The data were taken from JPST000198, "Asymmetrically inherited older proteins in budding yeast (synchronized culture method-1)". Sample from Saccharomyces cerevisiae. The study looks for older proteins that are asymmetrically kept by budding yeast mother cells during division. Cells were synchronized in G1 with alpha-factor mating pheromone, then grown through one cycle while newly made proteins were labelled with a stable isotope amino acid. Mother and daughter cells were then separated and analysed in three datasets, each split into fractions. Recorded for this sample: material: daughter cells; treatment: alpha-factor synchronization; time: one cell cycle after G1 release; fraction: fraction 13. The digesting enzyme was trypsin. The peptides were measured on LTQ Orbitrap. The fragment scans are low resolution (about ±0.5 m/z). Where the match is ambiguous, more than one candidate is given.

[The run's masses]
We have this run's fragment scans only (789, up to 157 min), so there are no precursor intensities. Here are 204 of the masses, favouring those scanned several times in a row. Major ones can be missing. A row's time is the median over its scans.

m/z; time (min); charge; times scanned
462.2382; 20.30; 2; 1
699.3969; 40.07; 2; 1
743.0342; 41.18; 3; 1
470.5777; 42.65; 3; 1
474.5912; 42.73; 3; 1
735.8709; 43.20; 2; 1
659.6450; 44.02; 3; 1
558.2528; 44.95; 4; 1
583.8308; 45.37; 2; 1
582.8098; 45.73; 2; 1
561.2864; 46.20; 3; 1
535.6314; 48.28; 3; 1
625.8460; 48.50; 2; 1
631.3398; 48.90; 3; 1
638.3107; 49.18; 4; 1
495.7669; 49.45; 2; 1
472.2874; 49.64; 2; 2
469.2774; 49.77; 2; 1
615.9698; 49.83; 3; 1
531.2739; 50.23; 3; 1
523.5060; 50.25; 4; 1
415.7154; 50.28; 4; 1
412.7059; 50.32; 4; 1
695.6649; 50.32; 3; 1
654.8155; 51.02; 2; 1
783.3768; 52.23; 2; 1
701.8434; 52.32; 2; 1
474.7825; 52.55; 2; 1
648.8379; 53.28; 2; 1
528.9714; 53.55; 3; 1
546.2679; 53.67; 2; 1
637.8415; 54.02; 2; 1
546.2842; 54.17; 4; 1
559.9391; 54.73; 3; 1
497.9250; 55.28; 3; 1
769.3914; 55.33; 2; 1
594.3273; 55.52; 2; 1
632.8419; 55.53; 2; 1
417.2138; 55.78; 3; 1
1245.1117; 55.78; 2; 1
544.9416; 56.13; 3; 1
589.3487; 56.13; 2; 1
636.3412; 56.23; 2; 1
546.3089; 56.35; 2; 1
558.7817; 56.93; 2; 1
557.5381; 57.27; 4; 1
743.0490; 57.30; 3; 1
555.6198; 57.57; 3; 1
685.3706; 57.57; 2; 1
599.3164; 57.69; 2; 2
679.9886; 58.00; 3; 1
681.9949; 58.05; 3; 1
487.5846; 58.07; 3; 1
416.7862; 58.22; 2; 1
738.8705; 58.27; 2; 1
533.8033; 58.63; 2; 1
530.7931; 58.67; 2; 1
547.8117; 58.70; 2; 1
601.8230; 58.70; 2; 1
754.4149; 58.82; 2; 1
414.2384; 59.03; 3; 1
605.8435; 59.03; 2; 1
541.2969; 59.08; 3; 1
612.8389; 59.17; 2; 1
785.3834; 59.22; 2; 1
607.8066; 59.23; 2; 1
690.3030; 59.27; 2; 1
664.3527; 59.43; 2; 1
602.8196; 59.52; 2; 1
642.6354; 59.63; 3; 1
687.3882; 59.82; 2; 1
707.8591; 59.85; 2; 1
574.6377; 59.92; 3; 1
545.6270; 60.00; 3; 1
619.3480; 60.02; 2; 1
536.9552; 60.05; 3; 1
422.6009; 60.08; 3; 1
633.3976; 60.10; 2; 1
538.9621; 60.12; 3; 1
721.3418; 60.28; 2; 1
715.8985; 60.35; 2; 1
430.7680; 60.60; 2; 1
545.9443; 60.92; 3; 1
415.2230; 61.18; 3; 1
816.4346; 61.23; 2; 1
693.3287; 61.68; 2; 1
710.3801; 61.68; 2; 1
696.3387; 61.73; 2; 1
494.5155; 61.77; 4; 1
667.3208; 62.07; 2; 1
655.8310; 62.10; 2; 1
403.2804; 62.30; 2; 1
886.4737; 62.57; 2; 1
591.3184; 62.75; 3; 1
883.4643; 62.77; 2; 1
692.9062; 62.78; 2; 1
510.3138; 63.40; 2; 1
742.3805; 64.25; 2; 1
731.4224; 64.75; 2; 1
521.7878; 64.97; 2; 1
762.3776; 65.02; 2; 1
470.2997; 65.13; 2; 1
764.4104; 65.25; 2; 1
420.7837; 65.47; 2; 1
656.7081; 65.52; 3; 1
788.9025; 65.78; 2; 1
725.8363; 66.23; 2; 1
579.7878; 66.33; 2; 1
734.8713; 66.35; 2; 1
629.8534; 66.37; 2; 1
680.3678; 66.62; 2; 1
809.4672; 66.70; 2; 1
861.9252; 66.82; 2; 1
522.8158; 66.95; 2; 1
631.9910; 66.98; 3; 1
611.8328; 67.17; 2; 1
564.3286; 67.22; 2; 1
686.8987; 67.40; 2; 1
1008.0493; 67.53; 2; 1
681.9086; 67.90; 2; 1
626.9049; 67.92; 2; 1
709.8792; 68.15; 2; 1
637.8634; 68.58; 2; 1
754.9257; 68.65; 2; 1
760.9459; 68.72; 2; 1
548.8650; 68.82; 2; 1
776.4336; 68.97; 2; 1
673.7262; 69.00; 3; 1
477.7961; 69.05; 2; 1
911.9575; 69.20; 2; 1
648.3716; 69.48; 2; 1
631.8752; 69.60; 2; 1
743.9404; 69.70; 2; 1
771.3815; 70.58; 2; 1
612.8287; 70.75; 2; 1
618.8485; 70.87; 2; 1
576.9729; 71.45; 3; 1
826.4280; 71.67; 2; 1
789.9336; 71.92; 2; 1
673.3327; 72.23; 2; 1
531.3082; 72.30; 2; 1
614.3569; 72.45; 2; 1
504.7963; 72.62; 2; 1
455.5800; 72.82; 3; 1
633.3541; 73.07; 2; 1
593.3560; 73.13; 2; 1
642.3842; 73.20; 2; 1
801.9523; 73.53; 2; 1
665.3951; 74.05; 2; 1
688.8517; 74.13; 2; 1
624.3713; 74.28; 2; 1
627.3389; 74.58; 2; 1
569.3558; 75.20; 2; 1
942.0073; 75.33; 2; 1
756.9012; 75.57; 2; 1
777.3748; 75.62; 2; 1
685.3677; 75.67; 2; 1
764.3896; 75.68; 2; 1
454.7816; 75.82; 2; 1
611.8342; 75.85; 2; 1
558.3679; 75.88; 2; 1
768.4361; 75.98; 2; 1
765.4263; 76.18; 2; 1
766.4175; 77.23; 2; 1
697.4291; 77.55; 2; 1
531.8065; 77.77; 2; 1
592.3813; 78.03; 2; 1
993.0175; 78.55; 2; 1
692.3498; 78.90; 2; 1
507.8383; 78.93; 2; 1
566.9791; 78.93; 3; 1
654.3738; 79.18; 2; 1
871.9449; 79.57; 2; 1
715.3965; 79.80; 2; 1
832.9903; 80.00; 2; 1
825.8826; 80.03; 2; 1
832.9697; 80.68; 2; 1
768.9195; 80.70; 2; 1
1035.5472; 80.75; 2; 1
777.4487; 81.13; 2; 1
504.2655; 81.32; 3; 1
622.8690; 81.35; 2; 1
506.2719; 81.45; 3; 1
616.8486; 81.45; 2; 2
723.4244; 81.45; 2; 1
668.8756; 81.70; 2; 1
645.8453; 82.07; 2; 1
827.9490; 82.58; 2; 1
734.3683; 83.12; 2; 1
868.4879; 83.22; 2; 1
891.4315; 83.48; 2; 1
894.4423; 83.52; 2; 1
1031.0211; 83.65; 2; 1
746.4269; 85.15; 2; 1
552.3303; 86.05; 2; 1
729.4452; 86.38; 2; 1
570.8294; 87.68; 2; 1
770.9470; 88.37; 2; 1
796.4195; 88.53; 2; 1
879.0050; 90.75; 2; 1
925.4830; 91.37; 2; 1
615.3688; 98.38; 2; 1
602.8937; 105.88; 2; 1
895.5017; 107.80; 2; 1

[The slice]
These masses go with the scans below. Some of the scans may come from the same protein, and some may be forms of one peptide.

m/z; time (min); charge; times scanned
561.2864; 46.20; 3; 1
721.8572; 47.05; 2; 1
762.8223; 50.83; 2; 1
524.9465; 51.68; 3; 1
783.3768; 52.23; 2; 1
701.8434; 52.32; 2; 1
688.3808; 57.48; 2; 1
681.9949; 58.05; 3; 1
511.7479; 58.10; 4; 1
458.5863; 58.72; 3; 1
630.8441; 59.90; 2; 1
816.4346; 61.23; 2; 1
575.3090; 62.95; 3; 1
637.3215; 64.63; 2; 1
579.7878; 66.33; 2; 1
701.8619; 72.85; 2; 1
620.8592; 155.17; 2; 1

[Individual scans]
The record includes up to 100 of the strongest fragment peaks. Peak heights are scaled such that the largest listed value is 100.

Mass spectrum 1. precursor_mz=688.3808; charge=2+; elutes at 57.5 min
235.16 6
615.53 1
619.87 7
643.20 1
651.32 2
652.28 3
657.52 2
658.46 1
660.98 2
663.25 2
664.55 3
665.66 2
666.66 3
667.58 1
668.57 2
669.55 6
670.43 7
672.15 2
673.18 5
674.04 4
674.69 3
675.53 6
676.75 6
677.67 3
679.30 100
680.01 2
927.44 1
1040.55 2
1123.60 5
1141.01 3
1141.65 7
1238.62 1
Peaks accounted for: 1141.65: y11; 619.87: y12(2+); 235.16: b2; 664.55: y6-H2O; 1123.60: y11-H2O; 679.30: precursor-H2O(2+)
Top candidate: HPTISSASIESLK(+6.02) 75%; other 25%

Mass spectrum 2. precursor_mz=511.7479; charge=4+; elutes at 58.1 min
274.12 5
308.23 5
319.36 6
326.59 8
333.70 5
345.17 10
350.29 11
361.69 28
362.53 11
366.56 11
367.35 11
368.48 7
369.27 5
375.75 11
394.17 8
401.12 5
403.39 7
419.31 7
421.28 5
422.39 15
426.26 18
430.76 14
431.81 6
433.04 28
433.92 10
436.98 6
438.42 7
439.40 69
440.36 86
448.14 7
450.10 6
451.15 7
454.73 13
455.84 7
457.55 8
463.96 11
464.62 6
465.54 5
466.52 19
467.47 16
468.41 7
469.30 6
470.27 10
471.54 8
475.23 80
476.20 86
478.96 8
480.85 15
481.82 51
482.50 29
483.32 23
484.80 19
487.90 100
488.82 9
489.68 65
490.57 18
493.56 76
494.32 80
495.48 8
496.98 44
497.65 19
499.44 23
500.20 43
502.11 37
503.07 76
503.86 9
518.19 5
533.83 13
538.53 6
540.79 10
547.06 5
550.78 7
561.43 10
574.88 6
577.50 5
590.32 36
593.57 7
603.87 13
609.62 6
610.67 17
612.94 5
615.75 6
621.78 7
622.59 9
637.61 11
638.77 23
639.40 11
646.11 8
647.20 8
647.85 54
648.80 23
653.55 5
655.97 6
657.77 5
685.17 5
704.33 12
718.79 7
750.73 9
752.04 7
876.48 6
Peaks accounted for: 403.39: y3; 561.43: y5; 590.32: y10(2+); 647.85: y11(2+); 375.75: b7(2+); 533.83: b10(2+); 704.33: y12(2+) or y6-NH3
Top candidate: TIHIGDIDSNPC(+57.02)C(+57.02)GTHLK(+6.02) 99%

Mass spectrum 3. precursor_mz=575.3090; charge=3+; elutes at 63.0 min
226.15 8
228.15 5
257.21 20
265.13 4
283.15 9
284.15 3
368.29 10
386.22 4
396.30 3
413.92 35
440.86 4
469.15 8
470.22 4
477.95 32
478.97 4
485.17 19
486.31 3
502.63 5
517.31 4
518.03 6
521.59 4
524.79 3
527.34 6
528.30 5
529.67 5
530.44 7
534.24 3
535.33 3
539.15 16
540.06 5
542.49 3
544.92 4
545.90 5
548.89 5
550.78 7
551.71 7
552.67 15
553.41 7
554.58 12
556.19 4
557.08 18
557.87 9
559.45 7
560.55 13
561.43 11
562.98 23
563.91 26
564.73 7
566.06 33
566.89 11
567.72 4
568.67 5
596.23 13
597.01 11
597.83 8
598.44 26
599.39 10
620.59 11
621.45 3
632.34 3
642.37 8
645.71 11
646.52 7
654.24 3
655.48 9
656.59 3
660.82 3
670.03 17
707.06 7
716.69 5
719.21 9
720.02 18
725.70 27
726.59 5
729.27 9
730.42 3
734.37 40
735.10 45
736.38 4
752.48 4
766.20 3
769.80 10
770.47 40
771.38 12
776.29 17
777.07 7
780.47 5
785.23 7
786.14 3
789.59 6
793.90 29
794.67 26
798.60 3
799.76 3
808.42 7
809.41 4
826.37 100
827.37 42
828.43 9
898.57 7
Peaks accounted for: none
Top candidate: unassigned

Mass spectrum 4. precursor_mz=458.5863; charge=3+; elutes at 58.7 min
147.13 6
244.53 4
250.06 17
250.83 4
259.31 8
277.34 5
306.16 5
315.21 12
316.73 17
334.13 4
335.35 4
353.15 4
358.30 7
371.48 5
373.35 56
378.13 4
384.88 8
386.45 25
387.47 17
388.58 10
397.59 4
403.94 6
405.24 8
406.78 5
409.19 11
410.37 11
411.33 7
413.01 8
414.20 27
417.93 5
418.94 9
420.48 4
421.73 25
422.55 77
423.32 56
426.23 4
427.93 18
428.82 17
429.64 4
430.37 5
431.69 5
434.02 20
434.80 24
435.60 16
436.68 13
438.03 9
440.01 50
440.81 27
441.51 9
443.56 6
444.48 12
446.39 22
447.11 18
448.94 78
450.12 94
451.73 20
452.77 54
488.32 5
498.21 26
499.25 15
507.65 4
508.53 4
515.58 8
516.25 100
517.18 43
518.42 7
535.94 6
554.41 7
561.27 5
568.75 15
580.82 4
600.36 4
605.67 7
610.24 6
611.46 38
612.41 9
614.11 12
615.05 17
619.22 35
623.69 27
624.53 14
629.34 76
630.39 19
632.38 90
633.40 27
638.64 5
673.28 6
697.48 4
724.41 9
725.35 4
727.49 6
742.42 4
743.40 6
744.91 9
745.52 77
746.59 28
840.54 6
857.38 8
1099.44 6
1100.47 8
Peaks accounted for: 147.13: y1; 632.38: y5; 316.73: y5(2+); 745.52: y6; 373.35: y6(2+); 568.75: y9(2+); 619.22: y10(2+); 413.01: y10(3+); 353.15: b3; 516.25: b4; 629.34: b5; 315.21: b5(2+); 742.42: b6; 857.38: b7; 727.49: y6-H2O; 498.21: b4-H2O; 724.41: b6-H2O; 452.77: precursor-H2O(3+); 517.18: b4 M+1; 630.39: b5 M+1; 633.40: y5 M+1; 746.59: y6 M+1
Top candidate: HTNYLLDELKK 99%

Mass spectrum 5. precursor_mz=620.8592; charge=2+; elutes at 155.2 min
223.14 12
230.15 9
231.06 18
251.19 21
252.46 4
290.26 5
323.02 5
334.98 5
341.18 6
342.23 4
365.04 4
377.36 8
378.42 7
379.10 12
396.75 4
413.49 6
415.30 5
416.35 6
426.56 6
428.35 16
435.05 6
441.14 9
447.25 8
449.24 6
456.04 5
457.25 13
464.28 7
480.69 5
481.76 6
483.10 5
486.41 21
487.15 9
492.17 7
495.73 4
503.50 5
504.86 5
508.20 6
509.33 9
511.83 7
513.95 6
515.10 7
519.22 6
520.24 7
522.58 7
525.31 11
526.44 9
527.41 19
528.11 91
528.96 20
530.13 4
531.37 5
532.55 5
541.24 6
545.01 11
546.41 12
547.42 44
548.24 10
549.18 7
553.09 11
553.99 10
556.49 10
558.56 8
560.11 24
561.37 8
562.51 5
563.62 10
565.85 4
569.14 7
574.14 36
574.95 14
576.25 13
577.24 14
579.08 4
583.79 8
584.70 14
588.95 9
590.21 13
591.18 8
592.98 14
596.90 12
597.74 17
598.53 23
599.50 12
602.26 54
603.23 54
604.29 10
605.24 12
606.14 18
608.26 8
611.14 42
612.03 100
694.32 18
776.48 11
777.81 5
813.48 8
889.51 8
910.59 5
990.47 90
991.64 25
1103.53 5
Peaks accounted for: none
Top candidate: no peptide assigned

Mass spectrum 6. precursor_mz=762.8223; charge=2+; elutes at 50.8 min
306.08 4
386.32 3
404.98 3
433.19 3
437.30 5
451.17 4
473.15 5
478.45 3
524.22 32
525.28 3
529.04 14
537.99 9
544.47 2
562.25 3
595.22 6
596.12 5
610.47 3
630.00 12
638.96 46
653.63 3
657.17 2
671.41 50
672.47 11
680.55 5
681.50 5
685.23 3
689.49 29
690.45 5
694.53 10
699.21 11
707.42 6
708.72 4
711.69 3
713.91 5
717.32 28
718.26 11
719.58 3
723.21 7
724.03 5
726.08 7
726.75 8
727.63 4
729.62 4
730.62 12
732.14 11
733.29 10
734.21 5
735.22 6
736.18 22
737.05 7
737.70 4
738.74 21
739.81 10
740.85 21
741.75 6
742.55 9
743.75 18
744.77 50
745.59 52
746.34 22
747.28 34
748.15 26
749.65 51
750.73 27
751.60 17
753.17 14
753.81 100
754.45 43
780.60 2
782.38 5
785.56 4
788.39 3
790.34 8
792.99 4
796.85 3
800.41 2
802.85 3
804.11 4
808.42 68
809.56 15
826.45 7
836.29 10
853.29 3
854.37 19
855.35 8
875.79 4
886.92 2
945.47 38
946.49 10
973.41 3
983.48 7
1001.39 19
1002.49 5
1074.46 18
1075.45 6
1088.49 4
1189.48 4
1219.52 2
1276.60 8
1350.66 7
Peaks accounted for: 437.30: y3; 524.22: y4; 671.41: y5; 808.42: y6; 945.47: y7; 1074.46: y8; 537.99: y8(2+); 1189.48: y9; 1276.60: y10; 638.96: y10(2+); 689.49: y11(2+); 451.17: b4; 717.32: b6; 854.37: b7; 1001.39: b8; 1088.49: b9; 1219.52: b10; 1350.66: b11; 790.34: y6-H2O; 630.00: y10-H2O(2+); 433.19: b4-H2O; 562.25: b5-H2O; 699.21: b6-H2O; 836.29: b7-H2O; 983.48: b8-H2O; 973.41: a8; 753.81: precursor-H2O(2+); 525.28: y4 M+1; 672.47: y5 M+1; 718.26: b6 M+1; 809.56: y6 M+1; 855.35: b7 M+1; 946.49: y7 M+1; 1002.49: b8 M+1; 1075.45: y8 M+1
Top candidate: FTSDEHHFSMMR 99%

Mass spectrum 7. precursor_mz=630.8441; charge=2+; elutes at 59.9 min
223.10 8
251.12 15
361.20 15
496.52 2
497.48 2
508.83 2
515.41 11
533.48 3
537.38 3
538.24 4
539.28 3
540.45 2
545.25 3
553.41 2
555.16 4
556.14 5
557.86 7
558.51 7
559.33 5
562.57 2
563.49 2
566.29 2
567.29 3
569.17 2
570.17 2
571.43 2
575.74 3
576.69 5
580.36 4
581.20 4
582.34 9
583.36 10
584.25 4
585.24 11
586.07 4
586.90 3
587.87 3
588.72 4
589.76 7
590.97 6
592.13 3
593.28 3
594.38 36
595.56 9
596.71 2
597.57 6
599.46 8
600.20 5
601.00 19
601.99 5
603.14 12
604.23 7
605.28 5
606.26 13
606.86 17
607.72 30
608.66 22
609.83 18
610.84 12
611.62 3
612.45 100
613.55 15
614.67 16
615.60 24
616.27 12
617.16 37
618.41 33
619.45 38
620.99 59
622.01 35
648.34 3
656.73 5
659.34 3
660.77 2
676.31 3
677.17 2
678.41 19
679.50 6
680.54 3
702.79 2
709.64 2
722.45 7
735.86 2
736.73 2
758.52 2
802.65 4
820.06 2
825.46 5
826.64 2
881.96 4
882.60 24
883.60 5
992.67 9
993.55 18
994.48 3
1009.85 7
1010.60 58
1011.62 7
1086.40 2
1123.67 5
Peaks accounted for: 678.41: y6; 825.46: y7; 882.60: y8; 1010.60: y9; 1123.67: y10; 251.12: b2; 583.36: b5; 992.67: y9-H2O; 993.55: y9-NH3; 361.20: b3-H2O; 566.29: b5-NH3; 223.10: a2; 584.25: b5 M+1; 679.50: y6 M+1; 826.64: y7 M+1; 883.60: y8 M+1; 994.48: y9-NH3 M+1; 1011.62: y9 M+1
Top candidate: HIQGFPTLGER(+6.02) 99%

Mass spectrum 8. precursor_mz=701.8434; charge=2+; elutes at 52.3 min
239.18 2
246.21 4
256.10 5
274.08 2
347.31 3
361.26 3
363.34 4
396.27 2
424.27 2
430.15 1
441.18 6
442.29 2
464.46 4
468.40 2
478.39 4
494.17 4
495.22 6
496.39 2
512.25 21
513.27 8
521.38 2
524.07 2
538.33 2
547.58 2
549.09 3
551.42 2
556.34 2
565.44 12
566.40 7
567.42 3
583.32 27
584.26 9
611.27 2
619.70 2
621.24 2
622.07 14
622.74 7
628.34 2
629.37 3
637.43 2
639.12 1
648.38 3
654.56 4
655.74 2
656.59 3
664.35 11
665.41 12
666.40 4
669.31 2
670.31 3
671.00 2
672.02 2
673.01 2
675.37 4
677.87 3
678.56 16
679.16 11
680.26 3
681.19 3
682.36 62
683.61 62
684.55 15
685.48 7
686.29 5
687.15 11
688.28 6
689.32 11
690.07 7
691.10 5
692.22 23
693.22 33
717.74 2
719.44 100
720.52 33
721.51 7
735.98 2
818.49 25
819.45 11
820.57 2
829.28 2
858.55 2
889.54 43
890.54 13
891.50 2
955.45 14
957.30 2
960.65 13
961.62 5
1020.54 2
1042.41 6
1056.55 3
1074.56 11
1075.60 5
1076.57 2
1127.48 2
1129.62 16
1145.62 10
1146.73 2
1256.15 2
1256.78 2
Peaks accounted for: 347.31: y3; 955.45: y8; 478.39: y8(2+); 1129.62: y10; 565.44: y10(2+); 622.07: y11(2+); 682.36: b6; 829.28: b7; 1056.55: b9; 1127.48: b10; 1256.78: b11; 256.10: b2-H2O; 664.35: b6-H2O; 246.21: a2; 693.22: precursor-H2O(2+)
Top candidate: C(+57.02)ISSPHFQVAEK 99%

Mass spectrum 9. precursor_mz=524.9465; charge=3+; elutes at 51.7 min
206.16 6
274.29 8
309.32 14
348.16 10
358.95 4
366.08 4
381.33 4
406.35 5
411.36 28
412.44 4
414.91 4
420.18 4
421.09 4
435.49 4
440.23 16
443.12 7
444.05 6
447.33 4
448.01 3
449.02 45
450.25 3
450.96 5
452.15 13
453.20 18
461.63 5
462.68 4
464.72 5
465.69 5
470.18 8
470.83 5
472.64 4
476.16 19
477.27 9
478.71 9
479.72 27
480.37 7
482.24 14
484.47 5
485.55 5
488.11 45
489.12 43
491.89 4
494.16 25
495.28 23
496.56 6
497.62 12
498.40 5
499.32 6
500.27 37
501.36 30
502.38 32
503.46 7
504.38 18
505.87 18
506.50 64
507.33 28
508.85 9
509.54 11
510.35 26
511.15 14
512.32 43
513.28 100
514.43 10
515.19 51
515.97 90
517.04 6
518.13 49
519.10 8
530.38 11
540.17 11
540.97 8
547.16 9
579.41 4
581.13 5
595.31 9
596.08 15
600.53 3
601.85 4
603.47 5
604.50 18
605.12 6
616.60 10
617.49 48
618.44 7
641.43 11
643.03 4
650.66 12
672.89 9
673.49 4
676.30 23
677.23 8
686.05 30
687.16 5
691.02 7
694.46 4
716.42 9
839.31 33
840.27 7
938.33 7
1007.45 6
Peaks accounted for: 530.38: y4; 617.49: y5; 309.32: y5(2+); 716.42: y6; 358.95: y6(2+); 440.23: y7(2+); 540.17: y9(2+); 604.50: y10(2+); 672.89: y11(2+); 449.02: y11(3+); 482.24: y12(3+); 366.08: b3; 494.16: b4; 694.46: b6; 478.71: b8(2+); 512.32: y4-H2O; 676.30: b6-H2O; 476.16: b4-H2O or y12-H2O(3+); 513.28: b9-H2O(2+) or y4-NH3; 618.44: y5 M+1; 677.23: b6-H2O M+1
Top candidate: EVHQAEYVSLHVR(+6.02) 99%

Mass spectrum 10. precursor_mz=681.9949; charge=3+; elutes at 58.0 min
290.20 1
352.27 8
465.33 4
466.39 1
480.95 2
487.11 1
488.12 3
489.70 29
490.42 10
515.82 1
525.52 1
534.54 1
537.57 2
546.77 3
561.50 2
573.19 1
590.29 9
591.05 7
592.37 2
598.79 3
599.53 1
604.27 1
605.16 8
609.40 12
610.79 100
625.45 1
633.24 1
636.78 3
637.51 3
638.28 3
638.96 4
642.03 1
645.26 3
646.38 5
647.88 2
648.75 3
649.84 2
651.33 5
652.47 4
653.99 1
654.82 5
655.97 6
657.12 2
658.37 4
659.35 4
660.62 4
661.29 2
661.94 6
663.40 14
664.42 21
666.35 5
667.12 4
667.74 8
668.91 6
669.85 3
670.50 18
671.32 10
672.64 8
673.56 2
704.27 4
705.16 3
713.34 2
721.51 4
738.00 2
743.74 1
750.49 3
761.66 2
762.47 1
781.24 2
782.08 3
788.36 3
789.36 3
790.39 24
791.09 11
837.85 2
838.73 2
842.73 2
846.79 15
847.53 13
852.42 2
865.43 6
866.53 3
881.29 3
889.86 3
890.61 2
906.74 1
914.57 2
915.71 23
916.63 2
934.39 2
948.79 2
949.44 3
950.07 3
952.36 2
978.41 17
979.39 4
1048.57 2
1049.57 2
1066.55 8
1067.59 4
Peaks accounted for: 721.51: y6; 978.41: y8; 489.70: y8(2+); 546.77: y9(2+); 590.29: y10(2+); 647.88: y11(2+); 790.39: y14(2+); 846.79: y15(2+); 915.71: y16(2+); 610.79: y16(3+); 352.27: b3; 465.33: b4; 750.49: b7; 865.43: b8; 1066.55: b10; 609.40: a6; 466.39: b4 M+1; 866.53: b8 M+1; 979.39: y8 M+1; 1067.59: b10 M+1
Top candidate: TIHIGDIDSNPC(+57.02)C(+57.02)GTHLK(+6.02) 99%

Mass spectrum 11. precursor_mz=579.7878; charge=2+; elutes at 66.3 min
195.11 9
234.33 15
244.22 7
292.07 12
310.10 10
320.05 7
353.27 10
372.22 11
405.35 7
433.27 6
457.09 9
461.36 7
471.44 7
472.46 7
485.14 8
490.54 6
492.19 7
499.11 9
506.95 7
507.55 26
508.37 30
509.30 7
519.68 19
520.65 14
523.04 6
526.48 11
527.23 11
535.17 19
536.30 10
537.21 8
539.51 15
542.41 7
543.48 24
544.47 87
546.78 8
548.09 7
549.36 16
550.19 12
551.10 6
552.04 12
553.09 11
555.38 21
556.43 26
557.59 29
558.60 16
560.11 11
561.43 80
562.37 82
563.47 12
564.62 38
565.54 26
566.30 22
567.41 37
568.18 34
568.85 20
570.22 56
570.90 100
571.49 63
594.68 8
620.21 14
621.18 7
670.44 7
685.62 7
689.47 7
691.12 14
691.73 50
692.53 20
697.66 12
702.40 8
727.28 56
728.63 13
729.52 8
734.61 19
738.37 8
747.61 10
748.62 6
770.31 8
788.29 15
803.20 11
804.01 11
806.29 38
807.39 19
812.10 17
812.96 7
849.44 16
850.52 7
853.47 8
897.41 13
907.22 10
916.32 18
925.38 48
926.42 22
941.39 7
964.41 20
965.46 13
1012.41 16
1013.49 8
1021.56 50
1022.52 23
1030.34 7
Peaks accounted for: 353.27: y3; 539.51: y4; 702.40: y5; 849.44: y6; 964.41: y7; 1021.56: y8; 195.11: b2; 310.10: b3; 457.09: b4; 620.21: b5; 806.29: b6; 292.07: b3-H2O; 788.29: b6-H2O; 570.90: precursor-H2O(2+); 621.18: b5 M+1; 807.39: b6 M+1; 850.52: y6 M+1; 965.46: y7 M+1; 1022.52: y8 M+1
Top candidate: HGDFYWLSK(+6.02) 99%

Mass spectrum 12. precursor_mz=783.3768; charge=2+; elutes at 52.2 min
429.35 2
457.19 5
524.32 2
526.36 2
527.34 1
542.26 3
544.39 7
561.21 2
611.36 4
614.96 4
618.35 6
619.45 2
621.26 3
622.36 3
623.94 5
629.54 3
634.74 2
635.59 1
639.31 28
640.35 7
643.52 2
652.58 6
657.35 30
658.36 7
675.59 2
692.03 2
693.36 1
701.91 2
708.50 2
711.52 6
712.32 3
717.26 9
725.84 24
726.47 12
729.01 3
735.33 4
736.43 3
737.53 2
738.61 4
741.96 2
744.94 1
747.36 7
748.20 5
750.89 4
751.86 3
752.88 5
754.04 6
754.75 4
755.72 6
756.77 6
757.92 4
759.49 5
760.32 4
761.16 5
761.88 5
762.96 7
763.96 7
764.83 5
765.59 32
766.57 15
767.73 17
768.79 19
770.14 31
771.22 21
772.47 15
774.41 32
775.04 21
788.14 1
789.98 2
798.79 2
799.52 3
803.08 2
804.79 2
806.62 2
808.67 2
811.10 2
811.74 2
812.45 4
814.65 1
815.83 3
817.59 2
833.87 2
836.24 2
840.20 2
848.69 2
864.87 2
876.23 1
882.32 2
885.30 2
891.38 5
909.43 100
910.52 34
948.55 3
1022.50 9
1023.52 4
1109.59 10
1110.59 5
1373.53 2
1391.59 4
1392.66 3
Peaks accounted for: 618.35: y6; 812.45: y8; 909.43: y9; 1022.50: y10; 1109.59: y11; 725.84: y14(2+); 457.19: b4; 657.35: b6; 948.55: b9; 1391.59: b14; 891.38: y9-H2O; 526.36: b5-H2O; 639.31: b6-H2O; 429.35: a4; 774.41: precursor-H2O(2+); 619.45: y6 M+1; 640.35: b6-H2O M+1; 658.36: b6 M+1; 910.52: y9 M+1; 1023.52: y10 M+1; 1110.59: y11 M+1; 1392.66: b14 M+1
Top candidate: DFGHSIPGHGGITDR 99%

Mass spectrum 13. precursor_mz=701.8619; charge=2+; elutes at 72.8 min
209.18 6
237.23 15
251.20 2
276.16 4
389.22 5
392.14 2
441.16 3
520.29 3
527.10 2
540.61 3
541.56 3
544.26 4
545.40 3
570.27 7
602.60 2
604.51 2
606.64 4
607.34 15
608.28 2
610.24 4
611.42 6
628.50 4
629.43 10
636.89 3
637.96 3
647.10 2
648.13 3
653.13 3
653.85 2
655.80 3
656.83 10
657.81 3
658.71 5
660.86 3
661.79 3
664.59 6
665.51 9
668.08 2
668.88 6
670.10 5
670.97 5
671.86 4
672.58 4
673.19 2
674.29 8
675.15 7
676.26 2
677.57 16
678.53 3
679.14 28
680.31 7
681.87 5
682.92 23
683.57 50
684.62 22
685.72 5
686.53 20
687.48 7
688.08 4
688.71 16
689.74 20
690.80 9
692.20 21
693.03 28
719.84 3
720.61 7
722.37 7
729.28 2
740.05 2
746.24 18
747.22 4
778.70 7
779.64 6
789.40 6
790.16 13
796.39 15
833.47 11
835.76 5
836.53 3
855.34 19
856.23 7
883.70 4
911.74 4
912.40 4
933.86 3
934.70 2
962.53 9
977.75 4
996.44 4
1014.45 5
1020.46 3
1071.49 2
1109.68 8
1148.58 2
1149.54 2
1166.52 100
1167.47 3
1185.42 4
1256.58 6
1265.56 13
Peaks accounted for: 389.22: y4; 520.29: y5; 607.34: y6; 833.47: y8; 962.53: y9; 1109.68: y10; 1166.52: y11; 1265.56: y12; 237.23: b2; 441.16: b4; 570.27: b5; 683.57: b6; 796.39: b7; 1014.45: b9; 1071.49: b10; 1256.58: b12; 1148.58: y11-H2O; 276.16: b3-H2O; 665.51: b6-H2O; 996.44: b9-H2O; 209.18: a2; 693.03: precursor-H2O(2+); 608.28: y6 M+1; 684.62: b6 M+1
Top candidate: HVGFELLSMGNAK 99%

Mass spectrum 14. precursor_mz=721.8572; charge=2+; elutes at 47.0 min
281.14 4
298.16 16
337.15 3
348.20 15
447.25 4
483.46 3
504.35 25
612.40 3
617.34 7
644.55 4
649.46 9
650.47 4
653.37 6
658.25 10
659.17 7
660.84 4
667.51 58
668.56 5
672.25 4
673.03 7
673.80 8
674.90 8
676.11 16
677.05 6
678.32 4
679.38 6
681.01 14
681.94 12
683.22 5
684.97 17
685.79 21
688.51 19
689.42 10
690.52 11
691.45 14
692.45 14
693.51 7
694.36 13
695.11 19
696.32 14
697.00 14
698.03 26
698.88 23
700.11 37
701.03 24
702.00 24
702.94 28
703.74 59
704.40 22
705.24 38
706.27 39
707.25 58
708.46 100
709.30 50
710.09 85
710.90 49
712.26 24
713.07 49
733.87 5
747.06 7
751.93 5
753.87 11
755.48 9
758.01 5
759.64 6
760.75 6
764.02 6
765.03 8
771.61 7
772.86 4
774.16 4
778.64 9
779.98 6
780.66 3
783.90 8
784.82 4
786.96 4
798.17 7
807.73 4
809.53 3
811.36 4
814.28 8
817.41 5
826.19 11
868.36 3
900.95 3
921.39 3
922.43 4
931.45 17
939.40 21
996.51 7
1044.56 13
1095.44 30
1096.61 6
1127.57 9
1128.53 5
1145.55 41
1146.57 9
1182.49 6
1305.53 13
Peaks accounted for: 348.20: y3; 447.25: y4; 504.35: y5; 617.34: y6; 688.51: y7; 817.41: y8; 931.45: y9; 1044.56: y10; 1145.55: y11; 1305.53: y12; 653.37: y12(2+); 298.16: b2; 755.48: b6; 826.19: b7; 939.40: b8; 996.51: b9; 1095.44: b10; 1182.49: b11; 1127.57: y11-H2O; 921.39: b8-H2O; 922.43: b8-NH3; 713.07: precursor-H2O(2+); 689.42: y7 M+1; 1096.61: b10 M+1; 1146.57: y11 M+1
Top candidate: HC(+57.02)TINEAIGVSNK 99%

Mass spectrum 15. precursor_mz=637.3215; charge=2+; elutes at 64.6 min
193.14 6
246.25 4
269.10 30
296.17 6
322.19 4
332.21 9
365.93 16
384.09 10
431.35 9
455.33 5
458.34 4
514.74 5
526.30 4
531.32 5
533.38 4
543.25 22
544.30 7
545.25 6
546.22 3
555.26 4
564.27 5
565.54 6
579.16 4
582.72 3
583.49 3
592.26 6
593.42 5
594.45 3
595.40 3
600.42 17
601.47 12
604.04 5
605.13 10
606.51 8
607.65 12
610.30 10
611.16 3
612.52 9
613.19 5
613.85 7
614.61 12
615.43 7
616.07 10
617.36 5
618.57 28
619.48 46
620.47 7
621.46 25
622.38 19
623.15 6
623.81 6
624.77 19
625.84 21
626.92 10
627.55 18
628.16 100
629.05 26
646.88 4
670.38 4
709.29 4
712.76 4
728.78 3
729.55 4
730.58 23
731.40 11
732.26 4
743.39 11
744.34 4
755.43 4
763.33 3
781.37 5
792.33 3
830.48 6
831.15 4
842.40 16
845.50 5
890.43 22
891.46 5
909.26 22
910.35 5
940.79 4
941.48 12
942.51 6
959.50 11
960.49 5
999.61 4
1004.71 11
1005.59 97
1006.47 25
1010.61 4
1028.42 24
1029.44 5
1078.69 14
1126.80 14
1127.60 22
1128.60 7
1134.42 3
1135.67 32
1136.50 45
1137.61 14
Peaks accounted for: 743.39: y6; 890.43: y7; 1005.59: y8; 1136.50: y9; 269.10: b2; 384.09: b3; 531.32: b4; 781.37: b6; 909.26: b7; 763.33: b6-H2O; 628.16: precursor-H2O(2+); 744.34: y6 M+1; 910.35: b7 M+1; 1006.47: y8 M+1; 1137.61: y9 M+1
Top candidate: HMDFSYQLVK(+6.02) 99%

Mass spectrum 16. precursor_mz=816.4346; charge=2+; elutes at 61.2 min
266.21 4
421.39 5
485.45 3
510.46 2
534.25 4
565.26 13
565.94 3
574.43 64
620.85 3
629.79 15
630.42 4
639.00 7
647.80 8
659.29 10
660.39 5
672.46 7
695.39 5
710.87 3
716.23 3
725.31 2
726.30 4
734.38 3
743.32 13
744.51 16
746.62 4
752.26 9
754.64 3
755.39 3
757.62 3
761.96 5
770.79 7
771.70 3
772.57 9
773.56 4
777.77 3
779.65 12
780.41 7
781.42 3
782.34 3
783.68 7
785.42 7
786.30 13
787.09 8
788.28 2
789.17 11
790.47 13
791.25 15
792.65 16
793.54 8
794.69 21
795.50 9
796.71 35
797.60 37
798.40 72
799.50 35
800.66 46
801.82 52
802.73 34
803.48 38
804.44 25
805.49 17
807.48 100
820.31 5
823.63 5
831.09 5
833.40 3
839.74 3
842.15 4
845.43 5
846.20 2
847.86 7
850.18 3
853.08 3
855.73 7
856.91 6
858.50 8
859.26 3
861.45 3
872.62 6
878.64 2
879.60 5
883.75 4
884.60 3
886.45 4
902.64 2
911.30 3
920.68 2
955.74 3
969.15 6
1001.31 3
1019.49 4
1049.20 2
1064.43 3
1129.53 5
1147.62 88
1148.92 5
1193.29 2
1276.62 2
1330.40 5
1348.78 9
Peaks accounted for: 421.39: y3; 534.25: y4; 746.62: y6; 833.40: y7; 1147.62: y10; 574.43: y10(2+); 1276.62: y11; 752.26: y13(2+); 886.45: b8; 1348.78: b12; 266.21: y2-H2O; 1129.53: y10-H2O; 629.79: y11-H2O(2+); 565.26: y10-H2O(2+) or b5-NH3; 807.48: precursor-H2O(2+)
Top candidate: ELLEPGC(+57.02)SVLLHHK 99%

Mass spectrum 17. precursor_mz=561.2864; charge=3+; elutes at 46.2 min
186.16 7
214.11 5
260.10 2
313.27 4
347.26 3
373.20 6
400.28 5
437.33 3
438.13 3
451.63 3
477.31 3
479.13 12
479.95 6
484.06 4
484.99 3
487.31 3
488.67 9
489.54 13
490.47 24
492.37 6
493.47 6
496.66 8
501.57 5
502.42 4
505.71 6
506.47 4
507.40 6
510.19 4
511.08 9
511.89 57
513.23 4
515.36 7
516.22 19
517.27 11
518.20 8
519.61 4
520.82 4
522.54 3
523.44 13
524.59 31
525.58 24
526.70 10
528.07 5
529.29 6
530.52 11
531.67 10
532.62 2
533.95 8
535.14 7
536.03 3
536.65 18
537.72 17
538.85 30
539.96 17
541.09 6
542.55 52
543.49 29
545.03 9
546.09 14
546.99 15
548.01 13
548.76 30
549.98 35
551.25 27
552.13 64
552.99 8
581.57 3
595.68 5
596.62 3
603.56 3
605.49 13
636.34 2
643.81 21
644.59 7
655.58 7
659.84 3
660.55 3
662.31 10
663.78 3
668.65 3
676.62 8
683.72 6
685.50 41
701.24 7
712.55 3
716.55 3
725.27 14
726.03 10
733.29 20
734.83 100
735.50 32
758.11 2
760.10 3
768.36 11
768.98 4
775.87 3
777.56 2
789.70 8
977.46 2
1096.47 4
Peaks accounted for: 492.37: y4; 662.31: y6; 400.28: y7(2+); 479.13: y9(2+); 536.65: y10(2+); 685.50: y12(2+); 734.83: y13(2+); 490.47: y13(3+); 523.44: y14(3+); 214.11: b2; 313.27: b3; 725.27: b6; 186.16: a2; 605.49: y5 or y11(2+)
Top candidate: NVVC(+57.02)HDSAHGILPEK(+6.02) 99%

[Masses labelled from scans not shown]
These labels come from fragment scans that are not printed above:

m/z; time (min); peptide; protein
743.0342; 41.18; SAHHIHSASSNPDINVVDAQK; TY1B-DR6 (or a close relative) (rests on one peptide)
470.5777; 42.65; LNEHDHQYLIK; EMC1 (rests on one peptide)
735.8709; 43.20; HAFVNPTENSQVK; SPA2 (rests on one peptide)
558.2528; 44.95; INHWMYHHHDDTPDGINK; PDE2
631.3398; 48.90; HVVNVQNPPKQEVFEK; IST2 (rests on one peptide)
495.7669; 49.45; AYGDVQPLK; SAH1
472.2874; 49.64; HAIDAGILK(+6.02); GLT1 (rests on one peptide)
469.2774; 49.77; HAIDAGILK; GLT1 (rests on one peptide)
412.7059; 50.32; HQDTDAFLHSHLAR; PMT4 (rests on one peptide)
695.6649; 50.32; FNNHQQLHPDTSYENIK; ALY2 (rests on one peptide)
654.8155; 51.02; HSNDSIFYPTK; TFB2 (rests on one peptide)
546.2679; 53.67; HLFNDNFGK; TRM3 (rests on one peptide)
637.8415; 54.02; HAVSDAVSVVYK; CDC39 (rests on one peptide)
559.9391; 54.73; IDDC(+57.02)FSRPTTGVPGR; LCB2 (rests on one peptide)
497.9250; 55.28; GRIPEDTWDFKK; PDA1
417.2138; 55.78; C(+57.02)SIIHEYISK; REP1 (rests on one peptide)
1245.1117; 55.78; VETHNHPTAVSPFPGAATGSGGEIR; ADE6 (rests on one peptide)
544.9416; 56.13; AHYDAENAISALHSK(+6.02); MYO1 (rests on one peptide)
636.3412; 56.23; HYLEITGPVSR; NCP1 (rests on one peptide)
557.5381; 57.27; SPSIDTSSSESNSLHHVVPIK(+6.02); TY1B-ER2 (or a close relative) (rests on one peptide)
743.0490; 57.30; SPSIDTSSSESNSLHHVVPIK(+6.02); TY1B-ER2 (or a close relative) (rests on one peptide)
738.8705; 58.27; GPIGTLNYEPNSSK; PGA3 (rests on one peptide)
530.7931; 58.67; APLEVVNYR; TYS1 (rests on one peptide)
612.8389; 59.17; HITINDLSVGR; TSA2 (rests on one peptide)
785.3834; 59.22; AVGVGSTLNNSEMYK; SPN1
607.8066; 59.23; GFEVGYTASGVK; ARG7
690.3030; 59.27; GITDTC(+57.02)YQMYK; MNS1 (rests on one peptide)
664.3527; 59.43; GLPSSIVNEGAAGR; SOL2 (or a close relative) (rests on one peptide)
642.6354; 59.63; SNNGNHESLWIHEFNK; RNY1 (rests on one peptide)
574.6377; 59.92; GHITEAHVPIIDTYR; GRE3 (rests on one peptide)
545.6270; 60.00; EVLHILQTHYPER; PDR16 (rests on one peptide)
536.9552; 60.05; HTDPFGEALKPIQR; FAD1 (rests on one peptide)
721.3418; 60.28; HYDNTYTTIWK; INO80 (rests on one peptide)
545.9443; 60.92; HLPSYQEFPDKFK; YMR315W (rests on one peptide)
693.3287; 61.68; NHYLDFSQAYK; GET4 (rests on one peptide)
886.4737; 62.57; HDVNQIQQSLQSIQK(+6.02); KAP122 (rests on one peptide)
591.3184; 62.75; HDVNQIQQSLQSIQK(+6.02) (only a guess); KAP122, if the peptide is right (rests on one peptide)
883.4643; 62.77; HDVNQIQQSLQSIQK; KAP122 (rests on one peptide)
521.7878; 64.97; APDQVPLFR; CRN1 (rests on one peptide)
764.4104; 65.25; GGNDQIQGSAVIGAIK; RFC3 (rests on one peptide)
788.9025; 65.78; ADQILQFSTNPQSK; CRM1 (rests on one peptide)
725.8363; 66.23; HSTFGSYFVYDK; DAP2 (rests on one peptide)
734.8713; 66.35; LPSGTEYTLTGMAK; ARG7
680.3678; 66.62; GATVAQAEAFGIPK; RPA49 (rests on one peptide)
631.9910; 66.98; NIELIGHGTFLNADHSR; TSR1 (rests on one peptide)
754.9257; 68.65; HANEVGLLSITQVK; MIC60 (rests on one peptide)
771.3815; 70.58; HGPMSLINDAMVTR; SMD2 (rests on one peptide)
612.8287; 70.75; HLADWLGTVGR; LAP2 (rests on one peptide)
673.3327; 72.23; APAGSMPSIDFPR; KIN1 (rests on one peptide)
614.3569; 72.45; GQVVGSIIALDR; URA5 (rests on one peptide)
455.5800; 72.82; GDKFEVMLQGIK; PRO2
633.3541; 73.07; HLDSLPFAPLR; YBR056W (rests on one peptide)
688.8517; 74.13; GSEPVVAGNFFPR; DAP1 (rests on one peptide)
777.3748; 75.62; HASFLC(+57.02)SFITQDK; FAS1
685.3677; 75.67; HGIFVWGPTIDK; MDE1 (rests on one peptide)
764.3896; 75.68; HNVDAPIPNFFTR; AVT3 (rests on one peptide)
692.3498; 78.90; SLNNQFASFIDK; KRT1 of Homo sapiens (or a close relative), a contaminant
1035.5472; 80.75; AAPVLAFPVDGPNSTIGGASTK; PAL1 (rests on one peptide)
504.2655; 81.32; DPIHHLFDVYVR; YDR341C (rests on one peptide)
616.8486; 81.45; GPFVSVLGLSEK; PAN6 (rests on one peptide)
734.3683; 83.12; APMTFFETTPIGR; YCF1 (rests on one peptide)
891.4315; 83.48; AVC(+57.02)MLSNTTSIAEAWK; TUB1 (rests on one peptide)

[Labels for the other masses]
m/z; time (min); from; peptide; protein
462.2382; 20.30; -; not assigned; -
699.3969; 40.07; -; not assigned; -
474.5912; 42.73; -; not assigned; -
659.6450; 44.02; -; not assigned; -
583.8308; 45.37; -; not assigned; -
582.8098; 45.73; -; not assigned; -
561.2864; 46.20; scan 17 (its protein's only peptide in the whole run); NVVC(+57.02)HDSAHGILPEK(+6.02); TRM732 (rests on one peptide)
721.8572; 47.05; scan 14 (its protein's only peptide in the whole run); HC(+57.02)TINEAIGVSNK; TRZ1 (rests on one peptide)
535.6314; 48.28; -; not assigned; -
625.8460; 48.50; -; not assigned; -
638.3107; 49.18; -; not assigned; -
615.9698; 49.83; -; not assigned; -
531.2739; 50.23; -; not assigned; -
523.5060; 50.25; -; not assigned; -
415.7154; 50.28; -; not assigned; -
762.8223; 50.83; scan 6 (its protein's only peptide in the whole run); FTSDEHHFSMMR; CHO1 (rests on one peptide)
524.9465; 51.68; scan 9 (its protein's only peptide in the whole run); EVHQAEYVSLHVR(+6.02); ARD1 (rests on one peptide)
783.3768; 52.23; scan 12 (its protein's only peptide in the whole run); DFGHSIPGHGGITDR; CDS1 (rests on one peptide)
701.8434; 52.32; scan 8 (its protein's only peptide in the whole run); C(+57.02)ISSPHFQVAEK; RTS1 (rests on one peptide)
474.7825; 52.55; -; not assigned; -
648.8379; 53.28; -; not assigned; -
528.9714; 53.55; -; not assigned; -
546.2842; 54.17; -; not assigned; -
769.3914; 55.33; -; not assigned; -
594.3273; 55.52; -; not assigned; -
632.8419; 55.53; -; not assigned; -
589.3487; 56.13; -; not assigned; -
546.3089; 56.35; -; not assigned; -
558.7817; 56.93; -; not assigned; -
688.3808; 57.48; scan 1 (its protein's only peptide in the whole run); HPTISSASIESLK(+6.02) (uncertain); UME6, if the peptide is right (rests on one peptide)
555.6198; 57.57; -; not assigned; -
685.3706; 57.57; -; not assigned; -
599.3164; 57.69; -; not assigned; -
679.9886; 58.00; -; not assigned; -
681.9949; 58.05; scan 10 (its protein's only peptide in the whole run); TIHIGDIDSNPC(+57.02)C(+57.02)GTHLK(+6.02); YNL040W (rests on one peptide)
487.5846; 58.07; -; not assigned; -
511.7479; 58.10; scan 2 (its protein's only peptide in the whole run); TIHIGDIDSNPC(+57.02)C(+57.02)GTHLK(+6.02); YNL040W (rests on one peptide)
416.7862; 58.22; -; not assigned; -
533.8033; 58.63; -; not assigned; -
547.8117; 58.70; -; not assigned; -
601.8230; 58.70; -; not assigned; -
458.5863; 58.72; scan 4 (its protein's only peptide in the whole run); HTNYLLDELKK; MOT3 (rests on one peptide)
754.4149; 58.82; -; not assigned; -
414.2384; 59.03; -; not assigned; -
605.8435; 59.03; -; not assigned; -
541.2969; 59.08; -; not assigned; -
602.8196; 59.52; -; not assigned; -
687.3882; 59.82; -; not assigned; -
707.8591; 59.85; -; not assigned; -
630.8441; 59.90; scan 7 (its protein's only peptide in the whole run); HIQGFPTLGER(+6.02); DSN1 (rests on one peptide)
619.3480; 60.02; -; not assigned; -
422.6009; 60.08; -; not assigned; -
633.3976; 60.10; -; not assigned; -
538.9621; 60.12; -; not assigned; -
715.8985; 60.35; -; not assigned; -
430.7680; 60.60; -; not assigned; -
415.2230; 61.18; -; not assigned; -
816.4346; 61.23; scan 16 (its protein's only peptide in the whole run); ELLEPGC(+57.02)SVLLHHK; RPT2 (rests on one peptide)
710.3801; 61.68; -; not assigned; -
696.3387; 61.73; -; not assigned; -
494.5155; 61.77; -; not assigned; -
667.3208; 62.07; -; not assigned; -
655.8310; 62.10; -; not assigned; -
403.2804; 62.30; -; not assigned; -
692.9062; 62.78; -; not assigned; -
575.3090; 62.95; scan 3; not assigned; -
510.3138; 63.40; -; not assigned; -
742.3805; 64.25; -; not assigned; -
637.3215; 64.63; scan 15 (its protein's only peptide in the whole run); HMDFSYQLVK(+6.02); CEG1 (rests on one peptide)
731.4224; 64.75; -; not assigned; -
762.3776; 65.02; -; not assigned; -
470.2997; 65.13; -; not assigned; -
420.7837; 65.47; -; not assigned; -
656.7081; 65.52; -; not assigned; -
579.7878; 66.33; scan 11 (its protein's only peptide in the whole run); HGDFYWLSK(+6.02); TY2B-LR2 (or a close relative) (rests on one peptide)
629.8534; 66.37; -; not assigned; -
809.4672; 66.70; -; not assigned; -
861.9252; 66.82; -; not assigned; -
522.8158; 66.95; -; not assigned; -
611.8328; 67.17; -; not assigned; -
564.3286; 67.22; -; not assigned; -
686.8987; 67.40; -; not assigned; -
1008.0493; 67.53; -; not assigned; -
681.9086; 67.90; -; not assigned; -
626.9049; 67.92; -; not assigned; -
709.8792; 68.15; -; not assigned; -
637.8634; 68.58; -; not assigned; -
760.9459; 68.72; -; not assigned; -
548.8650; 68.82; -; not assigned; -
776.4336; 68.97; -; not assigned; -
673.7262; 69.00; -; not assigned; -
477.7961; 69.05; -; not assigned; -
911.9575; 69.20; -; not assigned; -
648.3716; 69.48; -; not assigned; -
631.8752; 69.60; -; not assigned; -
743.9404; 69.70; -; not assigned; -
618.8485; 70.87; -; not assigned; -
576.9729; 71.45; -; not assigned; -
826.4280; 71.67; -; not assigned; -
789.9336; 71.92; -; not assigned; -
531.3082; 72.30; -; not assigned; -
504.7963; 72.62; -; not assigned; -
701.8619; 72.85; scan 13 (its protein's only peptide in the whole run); HVGFELLSMGNAK; SRP72 (rests on one peptide)
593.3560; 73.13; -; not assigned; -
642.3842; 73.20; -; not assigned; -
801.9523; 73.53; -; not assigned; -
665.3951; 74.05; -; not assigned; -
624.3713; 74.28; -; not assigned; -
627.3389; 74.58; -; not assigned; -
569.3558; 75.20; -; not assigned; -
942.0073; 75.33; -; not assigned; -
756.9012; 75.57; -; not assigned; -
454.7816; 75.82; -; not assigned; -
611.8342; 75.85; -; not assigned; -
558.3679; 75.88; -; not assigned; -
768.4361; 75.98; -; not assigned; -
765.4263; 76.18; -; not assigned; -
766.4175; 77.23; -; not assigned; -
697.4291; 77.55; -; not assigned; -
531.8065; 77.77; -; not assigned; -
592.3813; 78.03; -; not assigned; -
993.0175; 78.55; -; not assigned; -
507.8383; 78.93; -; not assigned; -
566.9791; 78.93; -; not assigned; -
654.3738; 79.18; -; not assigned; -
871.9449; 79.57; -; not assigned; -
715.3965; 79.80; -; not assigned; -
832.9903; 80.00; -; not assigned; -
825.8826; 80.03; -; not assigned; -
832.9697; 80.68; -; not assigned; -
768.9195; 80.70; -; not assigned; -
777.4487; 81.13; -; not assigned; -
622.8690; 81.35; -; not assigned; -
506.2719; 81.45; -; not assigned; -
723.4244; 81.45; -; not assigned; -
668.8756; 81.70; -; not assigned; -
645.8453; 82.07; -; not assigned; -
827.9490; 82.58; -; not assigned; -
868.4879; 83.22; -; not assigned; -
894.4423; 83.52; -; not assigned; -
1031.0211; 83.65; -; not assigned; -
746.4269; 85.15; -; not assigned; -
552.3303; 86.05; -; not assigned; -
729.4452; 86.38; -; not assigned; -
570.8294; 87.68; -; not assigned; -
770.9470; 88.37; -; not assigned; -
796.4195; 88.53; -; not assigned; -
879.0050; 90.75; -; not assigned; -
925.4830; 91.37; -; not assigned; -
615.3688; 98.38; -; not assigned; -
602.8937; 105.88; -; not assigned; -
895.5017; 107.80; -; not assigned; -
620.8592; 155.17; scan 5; not assigned; -